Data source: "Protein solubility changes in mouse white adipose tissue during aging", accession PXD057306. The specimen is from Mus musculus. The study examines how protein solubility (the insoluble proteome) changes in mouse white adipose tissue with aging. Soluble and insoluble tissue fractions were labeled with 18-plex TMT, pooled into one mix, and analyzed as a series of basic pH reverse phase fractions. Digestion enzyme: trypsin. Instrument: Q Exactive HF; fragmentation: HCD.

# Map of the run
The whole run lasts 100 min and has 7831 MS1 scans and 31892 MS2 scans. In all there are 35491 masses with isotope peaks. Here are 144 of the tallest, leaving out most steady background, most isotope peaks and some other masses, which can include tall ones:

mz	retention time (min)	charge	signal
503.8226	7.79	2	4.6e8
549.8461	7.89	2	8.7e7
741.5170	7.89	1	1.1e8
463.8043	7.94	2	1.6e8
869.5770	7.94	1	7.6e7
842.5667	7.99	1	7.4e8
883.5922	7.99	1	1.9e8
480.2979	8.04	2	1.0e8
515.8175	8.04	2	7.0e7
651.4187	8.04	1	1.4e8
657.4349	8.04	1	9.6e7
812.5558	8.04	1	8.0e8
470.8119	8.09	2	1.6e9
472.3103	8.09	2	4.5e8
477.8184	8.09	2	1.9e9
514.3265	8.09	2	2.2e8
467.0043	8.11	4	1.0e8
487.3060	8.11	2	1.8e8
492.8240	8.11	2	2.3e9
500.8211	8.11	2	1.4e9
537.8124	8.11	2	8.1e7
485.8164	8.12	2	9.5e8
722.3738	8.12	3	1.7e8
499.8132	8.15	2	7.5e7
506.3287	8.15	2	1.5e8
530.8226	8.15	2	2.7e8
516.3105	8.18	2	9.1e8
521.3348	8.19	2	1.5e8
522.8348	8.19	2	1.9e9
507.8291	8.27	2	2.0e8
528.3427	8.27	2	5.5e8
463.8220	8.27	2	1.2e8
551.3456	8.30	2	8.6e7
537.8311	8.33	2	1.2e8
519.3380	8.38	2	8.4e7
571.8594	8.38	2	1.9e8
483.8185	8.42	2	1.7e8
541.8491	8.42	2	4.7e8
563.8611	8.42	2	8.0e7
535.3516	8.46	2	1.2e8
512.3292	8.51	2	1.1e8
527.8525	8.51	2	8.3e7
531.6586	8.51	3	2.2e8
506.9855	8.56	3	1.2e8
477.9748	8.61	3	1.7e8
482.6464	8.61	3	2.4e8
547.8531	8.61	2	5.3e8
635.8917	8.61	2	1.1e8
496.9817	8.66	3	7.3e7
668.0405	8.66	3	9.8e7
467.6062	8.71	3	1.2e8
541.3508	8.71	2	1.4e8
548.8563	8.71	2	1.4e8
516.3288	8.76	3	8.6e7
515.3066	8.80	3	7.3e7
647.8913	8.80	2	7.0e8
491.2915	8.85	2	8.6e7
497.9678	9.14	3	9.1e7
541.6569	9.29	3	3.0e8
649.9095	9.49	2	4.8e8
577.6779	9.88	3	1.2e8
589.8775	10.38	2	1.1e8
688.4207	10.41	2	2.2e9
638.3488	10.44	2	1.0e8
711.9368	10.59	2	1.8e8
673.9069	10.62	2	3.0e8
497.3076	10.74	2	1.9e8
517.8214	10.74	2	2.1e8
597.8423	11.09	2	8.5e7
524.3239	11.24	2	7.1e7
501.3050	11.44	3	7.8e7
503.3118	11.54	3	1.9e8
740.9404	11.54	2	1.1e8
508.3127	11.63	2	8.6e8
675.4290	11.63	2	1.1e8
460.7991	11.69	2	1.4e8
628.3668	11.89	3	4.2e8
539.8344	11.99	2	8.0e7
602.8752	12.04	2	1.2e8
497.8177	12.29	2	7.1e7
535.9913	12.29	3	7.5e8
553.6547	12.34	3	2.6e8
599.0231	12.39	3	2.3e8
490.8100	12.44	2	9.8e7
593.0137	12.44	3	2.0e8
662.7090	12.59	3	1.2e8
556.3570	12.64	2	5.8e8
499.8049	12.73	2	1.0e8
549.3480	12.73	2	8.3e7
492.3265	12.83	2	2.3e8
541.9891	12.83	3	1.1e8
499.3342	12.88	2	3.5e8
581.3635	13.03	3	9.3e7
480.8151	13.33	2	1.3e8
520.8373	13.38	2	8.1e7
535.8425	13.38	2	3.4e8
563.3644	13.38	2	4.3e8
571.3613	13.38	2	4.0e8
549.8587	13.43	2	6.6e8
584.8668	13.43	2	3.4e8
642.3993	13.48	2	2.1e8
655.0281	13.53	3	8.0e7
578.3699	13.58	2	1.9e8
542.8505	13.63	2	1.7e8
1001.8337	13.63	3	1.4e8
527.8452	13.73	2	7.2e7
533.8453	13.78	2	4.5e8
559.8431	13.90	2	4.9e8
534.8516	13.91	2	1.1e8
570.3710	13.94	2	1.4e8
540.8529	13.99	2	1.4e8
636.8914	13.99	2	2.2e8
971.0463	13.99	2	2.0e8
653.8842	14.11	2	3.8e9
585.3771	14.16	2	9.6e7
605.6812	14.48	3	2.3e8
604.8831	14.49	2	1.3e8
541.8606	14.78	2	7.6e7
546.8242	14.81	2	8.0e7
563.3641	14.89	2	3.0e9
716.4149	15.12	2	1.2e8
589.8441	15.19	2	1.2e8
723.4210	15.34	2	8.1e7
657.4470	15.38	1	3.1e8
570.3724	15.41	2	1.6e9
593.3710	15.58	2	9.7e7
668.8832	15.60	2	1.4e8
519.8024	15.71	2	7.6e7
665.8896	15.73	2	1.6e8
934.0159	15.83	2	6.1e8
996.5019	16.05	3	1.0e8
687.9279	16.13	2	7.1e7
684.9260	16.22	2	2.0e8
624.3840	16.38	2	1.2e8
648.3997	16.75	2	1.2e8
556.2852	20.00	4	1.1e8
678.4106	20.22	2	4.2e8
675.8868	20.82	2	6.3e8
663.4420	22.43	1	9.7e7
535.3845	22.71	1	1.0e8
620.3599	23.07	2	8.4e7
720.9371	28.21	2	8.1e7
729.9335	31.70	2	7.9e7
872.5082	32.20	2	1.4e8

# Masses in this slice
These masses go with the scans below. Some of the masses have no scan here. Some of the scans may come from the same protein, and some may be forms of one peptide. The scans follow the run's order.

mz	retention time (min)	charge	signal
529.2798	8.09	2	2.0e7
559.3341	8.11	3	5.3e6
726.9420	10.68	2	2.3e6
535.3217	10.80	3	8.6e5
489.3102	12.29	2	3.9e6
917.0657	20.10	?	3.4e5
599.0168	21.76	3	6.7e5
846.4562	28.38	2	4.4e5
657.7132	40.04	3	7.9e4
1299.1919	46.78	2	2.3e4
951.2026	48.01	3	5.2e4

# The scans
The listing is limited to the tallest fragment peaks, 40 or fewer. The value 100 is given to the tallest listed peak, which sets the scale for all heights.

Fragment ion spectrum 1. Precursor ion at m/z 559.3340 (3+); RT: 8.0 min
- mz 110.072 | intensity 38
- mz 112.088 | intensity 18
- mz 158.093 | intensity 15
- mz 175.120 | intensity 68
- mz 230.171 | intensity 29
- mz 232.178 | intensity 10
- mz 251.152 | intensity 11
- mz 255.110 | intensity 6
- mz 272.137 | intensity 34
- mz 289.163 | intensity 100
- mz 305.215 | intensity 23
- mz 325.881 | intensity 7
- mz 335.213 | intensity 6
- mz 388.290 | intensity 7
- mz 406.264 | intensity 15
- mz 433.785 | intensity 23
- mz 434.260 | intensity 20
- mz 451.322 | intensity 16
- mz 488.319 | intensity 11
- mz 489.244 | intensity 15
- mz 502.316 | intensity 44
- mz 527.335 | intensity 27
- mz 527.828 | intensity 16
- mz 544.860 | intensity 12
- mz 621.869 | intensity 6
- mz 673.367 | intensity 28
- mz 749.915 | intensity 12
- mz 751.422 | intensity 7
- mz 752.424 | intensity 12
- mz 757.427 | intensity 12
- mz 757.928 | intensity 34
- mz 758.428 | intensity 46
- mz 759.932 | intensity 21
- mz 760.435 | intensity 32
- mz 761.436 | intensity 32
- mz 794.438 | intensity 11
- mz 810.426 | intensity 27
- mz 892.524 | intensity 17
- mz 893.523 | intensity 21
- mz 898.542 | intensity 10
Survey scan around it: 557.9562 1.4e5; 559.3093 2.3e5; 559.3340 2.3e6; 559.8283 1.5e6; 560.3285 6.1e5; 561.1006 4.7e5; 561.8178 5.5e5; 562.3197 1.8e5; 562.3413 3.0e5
Proposed peptide: (tmtpro)-EK(tmtpro)HLAAENR
Match probability: 0.99
Assignments: 175.120 (y1) | 289.163 (y2) | 489.244 (y4) | 673.367 (y6) | 810.426 (y7) | 621.869 (y8++) | 434.260 (b1) | 433.785 (b2++) | 502.316 (b3++) | 158.093 (y1-NH3) | 272.137 (y2-NH3) | 406.264 (a1) | 251.152 (int HL) | 110.072 (immonium H) | 112.088 (immonium R-NH3) | 305.215 (intact tag)

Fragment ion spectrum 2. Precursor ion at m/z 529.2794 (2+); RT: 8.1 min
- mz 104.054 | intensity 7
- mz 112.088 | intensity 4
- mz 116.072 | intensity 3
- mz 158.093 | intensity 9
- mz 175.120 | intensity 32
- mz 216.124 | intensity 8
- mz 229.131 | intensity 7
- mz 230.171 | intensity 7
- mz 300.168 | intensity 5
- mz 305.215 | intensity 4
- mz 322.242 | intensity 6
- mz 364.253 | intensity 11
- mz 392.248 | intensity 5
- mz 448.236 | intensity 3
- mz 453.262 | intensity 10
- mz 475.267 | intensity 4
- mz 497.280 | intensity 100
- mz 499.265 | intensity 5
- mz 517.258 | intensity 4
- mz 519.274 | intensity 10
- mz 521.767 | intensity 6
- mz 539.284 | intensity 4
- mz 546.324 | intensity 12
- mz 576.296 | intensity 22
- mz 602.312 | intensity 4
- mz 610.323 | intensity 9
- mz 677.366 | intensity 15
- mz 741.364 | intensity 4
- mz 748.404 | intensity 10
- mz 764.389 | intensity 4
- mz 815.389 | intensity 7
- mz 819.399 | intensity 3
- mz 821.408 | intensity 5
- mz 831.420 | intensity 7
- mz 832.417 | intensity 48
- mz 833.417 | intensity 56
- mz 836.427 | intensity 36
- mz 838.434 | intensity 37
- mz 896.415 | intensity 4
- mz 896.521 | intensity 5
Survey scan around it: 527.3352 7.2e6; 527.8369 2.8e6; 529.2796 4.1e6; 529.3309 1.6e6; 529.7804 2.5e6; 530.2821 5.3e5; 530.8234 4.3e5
Proposed peptide: (tmtpro)-SM(ox)AMAAR
Match probability: 0.99
Assignments: 175.120 (y1) | 448.236 (y4) | 519.274 (y5) | 392.248 (b1) | 539.284 (b2) | 610.323 (b3) | 741.364 (b4) | 158.093 (y1-NH3) | 229.131 (y2-NH3) | 300.168 (y3-NH3) | 602.312 (y6-CH4SO) | 546.324 (b3-CH4SO) | 677.366 (b4-CH4SO) | 748.404 (b5-CH4SO) | 364.253 (a1) | 497.280 (precursor-CH4SO++) | 104.054 (immonium M) | 112.088 (immonium R-NH3) | 305.215 (intact tag)

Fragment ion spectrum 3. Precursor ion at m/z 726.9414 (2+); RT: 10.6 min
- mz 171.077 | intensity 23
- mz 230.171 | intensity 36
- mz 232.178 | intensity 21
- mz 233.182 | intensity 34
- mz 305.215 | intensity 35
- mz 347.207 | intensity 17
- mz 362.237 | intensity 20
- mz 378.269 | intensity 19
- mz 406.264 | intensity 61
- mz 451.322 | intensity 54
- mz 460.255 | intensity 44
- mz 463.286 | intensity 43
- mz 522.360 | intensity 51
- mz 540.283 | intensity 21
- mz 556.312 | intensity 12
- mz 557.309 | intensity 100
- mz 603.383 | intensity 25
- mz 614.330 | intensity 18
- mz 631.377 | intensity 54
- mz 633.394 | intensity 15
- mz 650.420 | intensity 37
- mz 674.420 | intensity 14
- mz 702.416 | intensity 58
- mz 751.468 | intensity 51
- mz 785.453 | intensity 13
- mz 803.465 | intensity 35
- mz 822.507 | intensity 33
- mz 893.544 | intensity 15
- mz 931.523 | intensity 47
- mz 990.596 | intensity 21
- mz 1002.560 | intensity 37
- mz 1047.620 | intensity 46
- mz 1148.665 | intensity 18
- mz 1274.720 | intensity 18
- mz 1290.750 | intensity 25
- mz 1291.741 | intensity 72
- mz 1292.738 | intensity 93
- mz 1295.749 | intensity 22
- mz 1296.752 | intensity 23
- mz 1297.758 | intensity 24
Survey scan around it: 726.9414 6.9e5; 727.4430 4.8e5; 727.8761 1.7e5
Proposed peptide: (tmtpro)-TGPAATQAK(tmtpro)
Match probability: 0.99
Assignments: 451.322 (y1) | 522.360 (y2) | 650.420 (y3) | 751.468 (y4) | 822.507 (y5) | 893.544 (y6) | 990.596 (y7) | 1047.620 (y8) | 406.264 (b1) | 463.286 (b2) | 631.377 (b4) | 702.416 (b5) | 803.465 (b6) | 931.523 (b7) | 1002.560 (b8) | 633.394 (y3-NH3) | 785.453 (b6-H2O) | 378.269 (a1) | 603.383 (a4) | 674.420 (a5) | 540.283 (int PAATQA) | 305.215 (intact tag)

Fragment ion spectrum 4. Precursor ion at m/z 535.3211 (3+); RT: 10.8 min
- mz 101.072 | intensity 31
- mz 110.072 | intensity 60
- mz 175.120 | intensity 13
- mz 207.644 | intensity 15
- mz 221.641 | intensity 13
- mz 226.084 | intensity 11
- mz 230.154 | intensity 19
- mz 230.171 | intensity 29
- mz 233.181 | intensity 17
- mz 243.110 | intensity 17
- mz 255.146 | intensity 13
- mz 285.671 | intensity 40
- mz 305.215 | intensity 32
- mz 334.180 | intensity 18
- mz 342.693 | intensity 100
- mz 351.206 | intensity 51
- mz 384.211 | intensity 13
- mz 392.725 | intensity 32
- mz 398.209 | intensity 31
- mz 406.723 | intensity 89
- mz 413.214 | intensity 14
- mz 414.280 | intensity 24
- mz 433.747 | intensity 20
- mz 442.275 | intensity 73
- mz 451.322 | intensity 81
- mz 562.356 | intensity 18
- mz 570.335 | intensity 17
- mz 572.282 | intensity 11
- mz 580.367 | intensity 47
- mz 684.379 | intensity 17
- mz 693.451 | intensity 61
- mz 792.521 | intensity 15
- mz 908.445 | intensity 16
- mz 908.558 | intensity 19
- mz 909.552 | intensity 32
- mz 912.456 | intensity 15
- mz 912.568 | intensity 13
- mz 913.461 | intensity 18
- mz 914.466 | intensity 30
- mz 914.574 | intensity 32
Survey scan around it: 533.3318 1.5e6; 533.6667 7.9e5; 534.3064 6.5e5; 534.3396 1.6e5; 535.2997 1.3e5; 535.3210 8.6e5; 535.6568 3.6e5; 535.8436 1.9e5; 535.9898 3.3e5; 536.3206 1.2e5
Proposed peptide: (tmtpro)-HQNQVLEK(tmtpro)
Match probability: 0.99
Assignments: 451.322 (y1) | 580.367 (y2) | 693.451 (y3) | 792.521 (y4) | 442.275 (b1) | 221.641 (b1++) | 570.335 (b2) | 285.671 (b2++) | 684.379 (b3) | 342.693 (b3++) | 406.723 (b4++) | 562.356 (y2-H2O) | 334.180 (b3-NH3++) | 398.209 (b4-NH3++) | 414.280 (a1) | 243.110 (int QN) | 101.072 (immonium Q) | 110.072 (immonium H) | 305.215 (intact tag)

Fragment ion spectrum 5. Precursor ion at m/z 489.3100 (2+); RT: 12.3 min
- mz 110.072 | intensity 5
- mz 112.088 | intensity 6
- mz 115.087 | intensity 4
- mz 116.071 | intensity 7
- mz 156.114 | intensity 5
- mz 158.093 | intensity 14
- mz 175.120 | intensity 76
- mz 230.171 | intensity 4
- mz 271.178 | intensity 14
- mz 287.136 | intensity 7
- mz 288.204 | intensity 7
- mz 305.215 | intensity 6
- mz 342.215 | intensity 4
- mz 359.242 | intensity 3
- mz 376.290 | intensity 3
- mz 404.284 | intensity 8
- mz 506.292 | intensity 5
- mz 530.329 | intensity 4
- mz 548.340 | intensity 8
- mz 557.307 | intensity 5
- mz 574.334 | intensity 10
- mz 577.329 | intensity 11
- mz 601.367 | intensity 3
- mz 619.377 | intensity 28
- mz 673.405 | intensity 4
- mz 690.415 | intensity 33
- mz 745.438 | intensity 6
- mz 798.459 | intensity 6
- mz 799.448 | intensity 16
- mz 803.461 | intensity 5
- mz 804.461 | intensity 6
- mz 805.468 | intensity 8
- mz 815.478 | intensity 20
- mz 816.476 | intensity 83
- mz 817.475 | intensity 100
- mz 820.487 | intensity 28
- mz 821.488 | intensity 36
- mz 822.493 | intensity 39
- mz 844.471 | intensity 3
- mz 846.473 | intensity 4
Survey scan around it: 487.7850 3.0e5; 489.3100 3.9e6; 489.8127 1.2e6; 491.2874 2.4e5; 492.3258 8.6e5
Proposed peptide: (tmtpro)-VGSAALR
Match probability: 0.98
Assignments: 175.120 (y1) | 288.204 (y2) | 359.242 (y3) | 574.334 (y6) | 404.284 (b1) | 548.340 (b3) | 619.377 (b4) | 690.415 (b5) | 158.093 (y1-NH3) | 271.178 (y2-NH3) | 342.215 (y3-NH3) | 557.307 (y6-NH3) | 530.329 (b3-H2O) | 601.367 (b4-H2O) | 376.290 (a1) | 287.136 (int GSAA) | 112.088 (immonium R-NH3) | 305.215 (intact tag)

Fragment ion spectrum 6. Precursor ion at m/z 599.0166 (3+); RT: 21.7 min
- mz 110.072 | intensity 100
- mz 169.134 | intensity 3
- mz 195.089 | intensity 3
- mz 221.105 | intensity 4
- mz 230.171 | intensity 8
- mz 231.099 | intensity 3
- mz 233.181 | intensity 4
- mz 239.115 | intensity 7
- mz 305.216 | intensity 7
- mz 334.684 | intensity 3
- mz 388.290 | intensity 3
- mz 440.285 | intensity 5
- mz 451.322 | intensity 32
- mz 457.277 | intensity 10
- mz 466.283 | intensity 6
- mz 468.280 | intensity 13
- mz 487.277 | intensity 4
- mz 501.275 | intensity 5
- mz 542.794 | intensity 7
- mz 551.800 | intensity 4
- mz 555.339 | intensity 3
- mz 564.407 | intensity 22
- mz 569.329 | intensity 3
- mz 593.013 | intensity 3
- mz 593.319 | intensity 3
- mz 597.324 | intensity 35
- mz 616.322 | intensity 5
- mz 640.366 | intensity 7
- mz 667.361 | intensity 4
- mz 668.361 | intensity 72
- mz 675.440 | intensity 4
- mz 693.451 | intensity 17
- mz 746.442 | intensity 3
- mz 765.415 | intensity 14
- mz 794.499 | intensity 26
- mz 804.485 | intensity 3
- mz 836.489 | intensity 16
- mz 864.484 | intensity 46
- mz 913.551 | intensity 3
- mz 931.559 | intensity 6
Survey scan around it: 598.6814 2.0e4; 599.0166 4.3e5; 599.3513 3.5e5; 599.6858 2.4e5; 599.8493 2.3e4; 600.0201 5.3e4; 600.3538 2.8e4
Proposed peptide: (tmtpro)-YEAPVHTEIK(tmtpro)
Match probability: 0.99
Assignments: 451.322 (y1) | 564.407 (y2) | 693.451 (y3) | 794.499 (y4) | 931.559 (y5) | 466.283 (y5++) | 468.280 (b1) | 597.324 (b2) | 668.361 (b3) | 765.415 (b4) | 864.484 (b5) | 501.275 (b6++) | 551.800 (b7++) | 616.322 (b8++) | 675.440 (y3-H2O) | 913.551 (y5-H2O) | 457.277 (y5-H2O++) | 555.339 (y7-H2O++) | 542.794 (b7-H2O++) | 440.285 (a1) | 569.329 (a2) | 640.366 (a3) | 836.489 (a5) | 593.013 (precursor-H2O+++) | 221.105 (int HT-H2O) | 231.099 (int TE) | 239.115 (int HT) | 110.072 (immonium H) | 305.216 (intact tag)

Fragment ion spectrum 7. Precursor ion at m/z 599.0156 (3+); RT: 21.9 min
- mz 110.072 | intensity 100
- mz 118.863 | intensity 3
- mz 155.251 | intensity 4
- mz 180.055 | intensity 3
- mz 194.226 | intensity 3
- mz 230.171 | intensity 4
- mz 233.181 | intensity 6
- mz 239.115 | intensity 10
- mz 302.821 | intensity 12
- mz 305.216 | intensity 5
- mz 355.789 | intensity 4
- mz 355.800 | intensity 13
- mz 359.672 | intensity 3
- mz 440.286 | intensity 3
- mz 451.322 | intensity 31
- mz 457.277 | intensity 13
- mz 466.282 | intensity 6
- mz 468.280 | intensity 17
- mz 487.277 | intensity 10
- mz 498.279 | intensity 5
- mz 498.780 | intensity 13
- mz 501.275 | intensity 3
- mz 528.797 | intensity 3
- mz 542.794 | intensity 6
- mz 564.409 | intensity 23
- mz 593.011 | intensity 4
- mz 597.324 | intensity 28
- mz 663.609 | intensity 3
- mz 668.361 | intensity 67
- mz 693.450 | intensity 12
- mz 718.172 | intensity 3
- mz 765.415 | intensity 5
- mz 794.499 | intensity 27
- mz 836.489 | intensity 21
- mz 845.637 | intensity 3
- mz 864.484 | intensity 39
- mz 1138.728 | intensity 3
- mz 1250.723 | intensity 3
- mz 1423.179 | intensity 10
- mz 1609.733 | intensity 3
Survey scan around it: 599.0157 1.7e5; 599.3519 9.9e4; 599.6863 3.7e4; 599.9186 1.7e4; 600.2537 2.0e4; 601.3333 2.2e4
The same precursor as scan 6 and at about the same time. The peaks in common include scan 6's b4, b5, b6++, y1, y2, y3, y4 and y5++.
Proposed peptide: (tmtpro)-YEAPVHTEIK(tmtpro)
Match probability: 0.99
Assignments: 451.322 (y1) | 564.409 (y2) | 693.450 (y3) | 794.499 (y4) | 466.282 (y5++) | 468.280 (b1) | 597.324 (b2) | 668.361 (b3) | 765.415 (b4) | 864.484 (b5) | 501.275 (b6++) | 457.277 (y5-H2O++) | 542.794 (b7-H2O++) | 440.286 (a1) | 836.489 (a5) | 593.011 (precursor-H2O+++) | 239.115 (int HT) | 110.072 (immonium H) | 305.216 (intact tag)

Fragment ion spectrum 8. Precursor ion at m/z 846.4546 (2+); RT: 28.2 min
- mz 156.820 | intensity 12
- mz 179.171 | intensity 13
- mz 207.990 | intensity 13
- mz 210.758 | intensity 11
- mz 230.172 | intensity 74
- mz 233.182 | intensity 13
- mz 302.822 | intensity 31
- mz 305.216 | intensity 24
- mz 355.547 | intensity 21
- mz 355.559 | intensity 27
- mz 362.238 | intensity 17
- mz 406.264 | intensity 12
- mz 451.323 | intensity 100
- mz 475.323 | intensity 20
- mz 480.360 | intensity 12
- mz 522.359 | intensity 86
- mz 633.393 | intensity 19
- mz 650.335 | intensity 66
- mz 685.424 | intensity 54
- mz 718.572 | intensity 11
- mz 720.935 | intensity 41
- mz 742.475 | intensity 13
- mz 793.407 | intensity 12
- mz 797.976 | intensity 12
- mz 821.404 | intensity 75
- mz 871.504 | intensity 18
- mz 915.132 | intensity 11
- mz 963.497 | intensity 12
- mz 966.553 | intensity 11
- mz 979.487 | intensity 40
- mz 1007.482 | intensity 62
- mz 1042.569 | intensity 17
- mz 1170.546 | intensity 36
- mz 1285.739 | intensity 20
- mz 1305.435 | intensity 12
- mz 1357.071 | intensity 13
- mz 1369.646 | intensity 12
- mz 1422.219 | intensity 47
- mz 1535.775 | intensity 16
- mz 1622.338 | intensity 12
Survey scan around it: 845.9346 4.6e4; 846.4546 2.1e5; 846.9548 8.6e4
Proposed peptide: (tmtpro)-TEDGNWYAK(tmtpro)
Match probability: 0.99
Assignments: 451.323 (y1) | 522.359 (y2) | 685.424 (y3) | 871.504 (y4) | 1042.569 (y6) | 406.264 (b1) | 650.335 (b3) | 821.404 (b5) | 1007.482 (b6) | 1170.546 (b7) | 793.407 (a5) | 979.487 (a6) | 305.216 (intact tag)

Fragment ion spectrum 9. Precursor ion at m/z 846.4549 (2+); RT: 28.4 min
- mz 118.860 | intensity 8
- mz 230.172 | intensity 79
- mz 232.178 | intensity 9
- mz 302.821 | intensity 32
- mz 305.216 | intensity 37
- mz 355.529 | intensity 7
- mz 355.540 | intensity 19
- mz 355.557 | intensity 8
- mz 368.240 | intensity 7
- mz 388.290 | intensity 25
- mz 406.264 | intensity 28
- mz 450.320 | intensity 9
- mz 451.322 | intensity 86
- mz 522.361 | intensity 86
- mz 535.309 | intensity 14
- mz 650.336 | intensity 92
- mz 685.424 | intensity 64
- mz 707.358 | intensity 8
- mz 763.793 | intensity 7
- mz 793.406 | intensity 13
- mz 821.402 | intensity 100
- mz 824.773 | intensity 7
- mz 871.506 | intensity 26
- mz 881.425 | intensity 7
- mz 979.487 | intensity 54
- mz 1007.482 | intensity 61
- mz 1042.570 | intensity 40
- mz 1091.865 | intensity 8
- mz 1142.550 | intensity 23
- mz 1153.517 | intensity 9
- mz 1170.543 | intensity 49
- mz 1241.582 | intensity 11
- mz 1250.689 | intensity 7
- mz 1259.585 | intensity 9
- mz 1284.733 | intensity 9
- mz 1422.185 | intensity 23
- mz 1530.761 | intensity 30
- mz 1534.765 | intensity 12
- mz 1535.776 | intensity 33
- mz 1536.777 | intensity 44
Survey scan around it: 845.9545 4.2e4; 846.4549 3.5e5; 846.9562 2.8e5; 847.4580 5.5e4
The same precursor as scan 8 and at about the same time. Recurring here: scan 8's b5, b6, b7, y1, y2, y3, y4 and y6.
Proposed peptide: (tmtpro)-TEDGNWYAK(tmtpro)
Match probability: 0.99
Assignments: 451.322 (y1) | 522.361 (y2) | 685.424 (y3) | 871.506 (y4) | 1042.570 (y6) | 406.264 (b1) | 535.309 (b2) | 650.336 (b3) | 707.358 (b4) | 821.402 (b5) | 1007.482 (b6) | 1170.543 (b7) | 1241.582 (b8) | 1153.517 (b7-NH3) | 793.406 (a5) | 979.487 (a6) | 1142.550 (a7) | 305.216 (intact tag)

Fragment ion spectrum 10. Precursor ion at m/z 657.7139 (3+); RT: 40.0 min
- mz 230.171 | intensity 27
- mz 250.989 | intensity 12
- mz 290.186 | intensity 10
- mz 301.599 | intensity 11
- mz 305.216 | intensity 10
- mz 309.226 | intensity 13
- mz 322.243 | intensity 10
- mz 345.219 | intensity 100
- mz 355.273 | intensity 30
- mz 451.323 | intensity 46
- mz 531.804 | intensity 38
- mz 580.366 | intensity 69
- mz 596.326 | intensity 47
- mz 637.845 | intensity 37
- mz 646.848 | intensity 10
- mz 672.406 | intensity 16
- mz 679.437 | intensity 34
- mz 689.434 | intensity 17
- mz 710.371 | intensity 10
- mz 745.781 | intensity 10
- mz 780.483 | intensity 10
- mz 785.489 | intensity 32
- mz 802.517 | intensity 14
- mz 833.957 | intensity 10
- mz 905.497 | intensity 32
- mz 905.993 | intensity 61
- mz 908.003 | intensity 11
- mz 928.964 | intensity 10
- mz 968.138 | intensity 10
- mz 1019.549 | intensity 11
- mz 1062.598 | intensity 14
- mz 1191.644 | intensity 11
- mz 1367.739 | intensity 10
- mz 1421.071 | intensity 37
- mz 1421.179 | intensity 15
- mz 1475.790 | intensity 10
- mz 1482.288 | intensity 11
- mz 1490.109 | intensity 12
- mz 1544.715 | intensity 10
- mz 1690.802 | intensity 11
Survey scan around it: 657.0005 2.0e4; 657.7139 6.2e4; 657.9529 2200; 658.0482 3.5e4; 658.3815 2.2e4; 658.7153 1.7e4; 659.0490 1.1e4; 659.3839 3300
Proposed peptide: (tmtpro)-RLDIMEETVEK(tmtpro)
Match probability: 0.99
Assignments: 451.323 (y1) | 580.366 (y2) | 679.437 (y3) | 780.483 (y4) | 689.434 (b3) | 345.219 (b3++) | 802.517 (b4) | 1062.598 (b6) | 531.804 (b6++) | 1191.644 (b7) | 596.326 (b7++) | 646.848 (b8++) | 672.406 (b3-NH3) | 785.489 (b4-NH3) | 637.845 (b8-H2O++) | 305.216 (intact tag)

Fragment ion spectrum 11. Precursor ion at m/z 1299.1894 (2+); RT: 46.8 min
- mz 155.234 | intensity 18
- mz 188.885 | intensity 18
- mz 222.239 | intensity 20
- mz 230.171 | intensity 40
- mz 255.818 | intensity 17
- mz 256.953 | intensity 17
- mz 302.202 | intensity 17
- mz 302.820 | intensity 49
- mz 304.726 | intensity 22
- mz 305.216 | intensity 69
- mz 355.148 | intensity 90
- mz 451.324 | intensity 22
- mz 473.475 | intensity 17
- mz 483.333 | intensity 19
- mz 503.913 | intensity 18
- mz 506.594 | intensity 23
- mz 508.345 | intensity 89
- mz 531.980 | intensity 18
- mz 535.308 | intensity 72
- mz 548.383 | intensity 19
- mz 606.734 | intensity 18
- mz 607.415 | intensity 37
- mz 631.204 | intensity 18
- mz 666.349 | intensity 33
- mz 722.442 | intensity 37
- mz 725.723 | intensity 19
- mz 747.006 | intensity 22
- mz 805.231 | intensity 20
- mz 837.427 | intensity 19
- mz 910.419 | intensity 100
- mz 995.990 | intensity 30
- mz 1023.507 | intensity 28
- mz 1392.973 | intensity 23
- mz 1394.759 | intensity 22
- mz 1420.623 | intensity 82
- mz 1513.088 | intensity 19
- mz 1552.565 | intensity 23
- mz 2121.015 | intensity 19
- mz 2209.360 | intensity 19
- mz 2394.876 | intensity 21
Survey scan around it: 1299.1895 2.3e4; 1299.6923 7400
Proposed peptide: (tmtpro)-TEMEDLMSSK(tmtpro)DDVGK(tmtpro)
Match probability: 0.99
Assignments: 451.324 (y1) | 508.345 (y2) | 607.415 (y3) | 722.442 (y4) | 535.308 (b2) | 666.349 (b3) | 910.419 (b5) | 1023.507 (b6) | 995.990 (b12++) | 305.216 (intact tag)

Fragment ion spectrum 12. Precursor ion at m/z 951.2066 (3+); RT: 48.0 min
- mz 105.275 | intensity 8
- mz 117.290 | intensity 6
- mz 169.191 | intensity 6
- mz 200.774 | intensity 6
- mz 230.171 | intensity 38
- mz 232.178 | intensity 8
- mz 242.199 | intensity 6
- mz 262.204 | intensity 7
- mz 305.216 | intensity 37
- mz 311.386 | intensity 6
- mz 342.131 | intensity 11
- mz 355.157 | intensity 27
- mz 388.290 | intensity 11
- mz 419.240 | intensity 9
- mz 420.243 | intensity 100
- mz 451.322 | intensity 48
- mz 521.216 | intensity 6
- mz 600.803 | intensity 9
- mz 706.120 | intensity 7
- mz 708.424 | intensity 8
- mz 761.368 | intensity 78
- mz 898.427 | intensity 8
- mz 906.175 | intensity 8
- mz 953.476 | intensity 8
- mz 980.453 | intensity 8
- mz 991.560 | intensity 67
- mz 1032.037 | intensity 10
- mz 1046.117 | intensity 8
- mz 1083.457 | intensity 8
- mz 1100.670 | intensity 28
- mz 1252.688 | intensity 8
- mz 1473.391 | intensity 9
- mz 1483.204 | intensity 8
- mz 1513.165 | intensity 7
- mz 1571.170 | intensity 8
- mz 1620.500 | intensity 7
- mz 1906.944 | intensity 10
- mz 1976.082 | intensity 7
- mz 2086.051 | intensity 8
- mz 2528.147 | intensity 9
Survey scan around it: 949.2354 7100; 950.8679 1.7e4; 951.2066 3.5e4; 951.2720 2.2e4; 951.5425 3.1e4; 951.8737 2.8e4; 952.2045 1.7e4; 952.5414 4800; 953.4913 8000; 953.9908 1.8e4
Proposed peptide: (tmtpro)-DPEDPSAVALK(tmtpro)EPWQEK(tmtpro)
Match probability: 0.90
Assignments: 451.322 (y1) | 708.424 (y3) | 991.560 (y5) | 1046.117 (y13++) | 420.243 (b1) | 761.368 (b4) | 342.131 (int PED) | 305.216 (intact tag)

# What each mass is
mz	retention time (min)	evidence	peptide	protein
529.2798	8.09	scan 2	(tmtpro)-SM(ox)AMAAR	Myh9
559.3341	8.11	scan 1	(tmtpro)-EK(tmtpro)HLAAENR	Myh9
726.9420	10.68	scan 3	(tmtpro)-TGPAATQAK(tmtpro)	Tcof1
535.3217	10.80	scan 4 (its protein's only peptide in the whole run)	(tmtpro)-HQNQVLEK(tmtpro)	Cgn (rests on one peptide)
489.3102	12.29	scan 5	(tmtpro)-VGSAALR	Tcof1
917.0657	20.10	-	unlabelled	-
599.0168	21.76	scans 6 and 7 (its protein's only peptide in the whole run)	(tmtpro)-YEAPVHTEIK(tmtpro)	Wfdc10 (rests on one peptide)
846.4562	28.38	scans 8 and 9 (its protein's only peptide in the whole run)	(tmtpro)-TEDGNWYAK(tmtpro)	Slfn5 (rests on one peptide)
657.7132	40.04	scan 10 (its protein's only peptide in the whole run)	(tmtpro)-RLDIMEETVEK(tmtpro)	Plac9 (rests on one peptide)
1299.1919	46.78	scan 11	(tmtpro)-TEMEDLMSSK(tmtpro)DDVGK(tmtpro)	Myh9
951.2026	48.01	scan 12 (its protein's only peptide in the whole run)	(tmtpro)-DPEDPSAVALK(tmtpro)EPWQEK(tmtpro)	Pi4kb (rests on one peptide)

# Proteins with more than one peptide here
- Scans 1, 2 and 11: 3 peptides of Myosin-9 (Myh9, Q8VDD5). These scans cover residues 859-867, 1504-1518 and 1606-1612 of its 1960 residues.
- Scans 3 and 5: 2 peptides of Treacle protein (Tcof1, O08784). These scans cover residues 328-336 and 469-475 of its 1320 residues.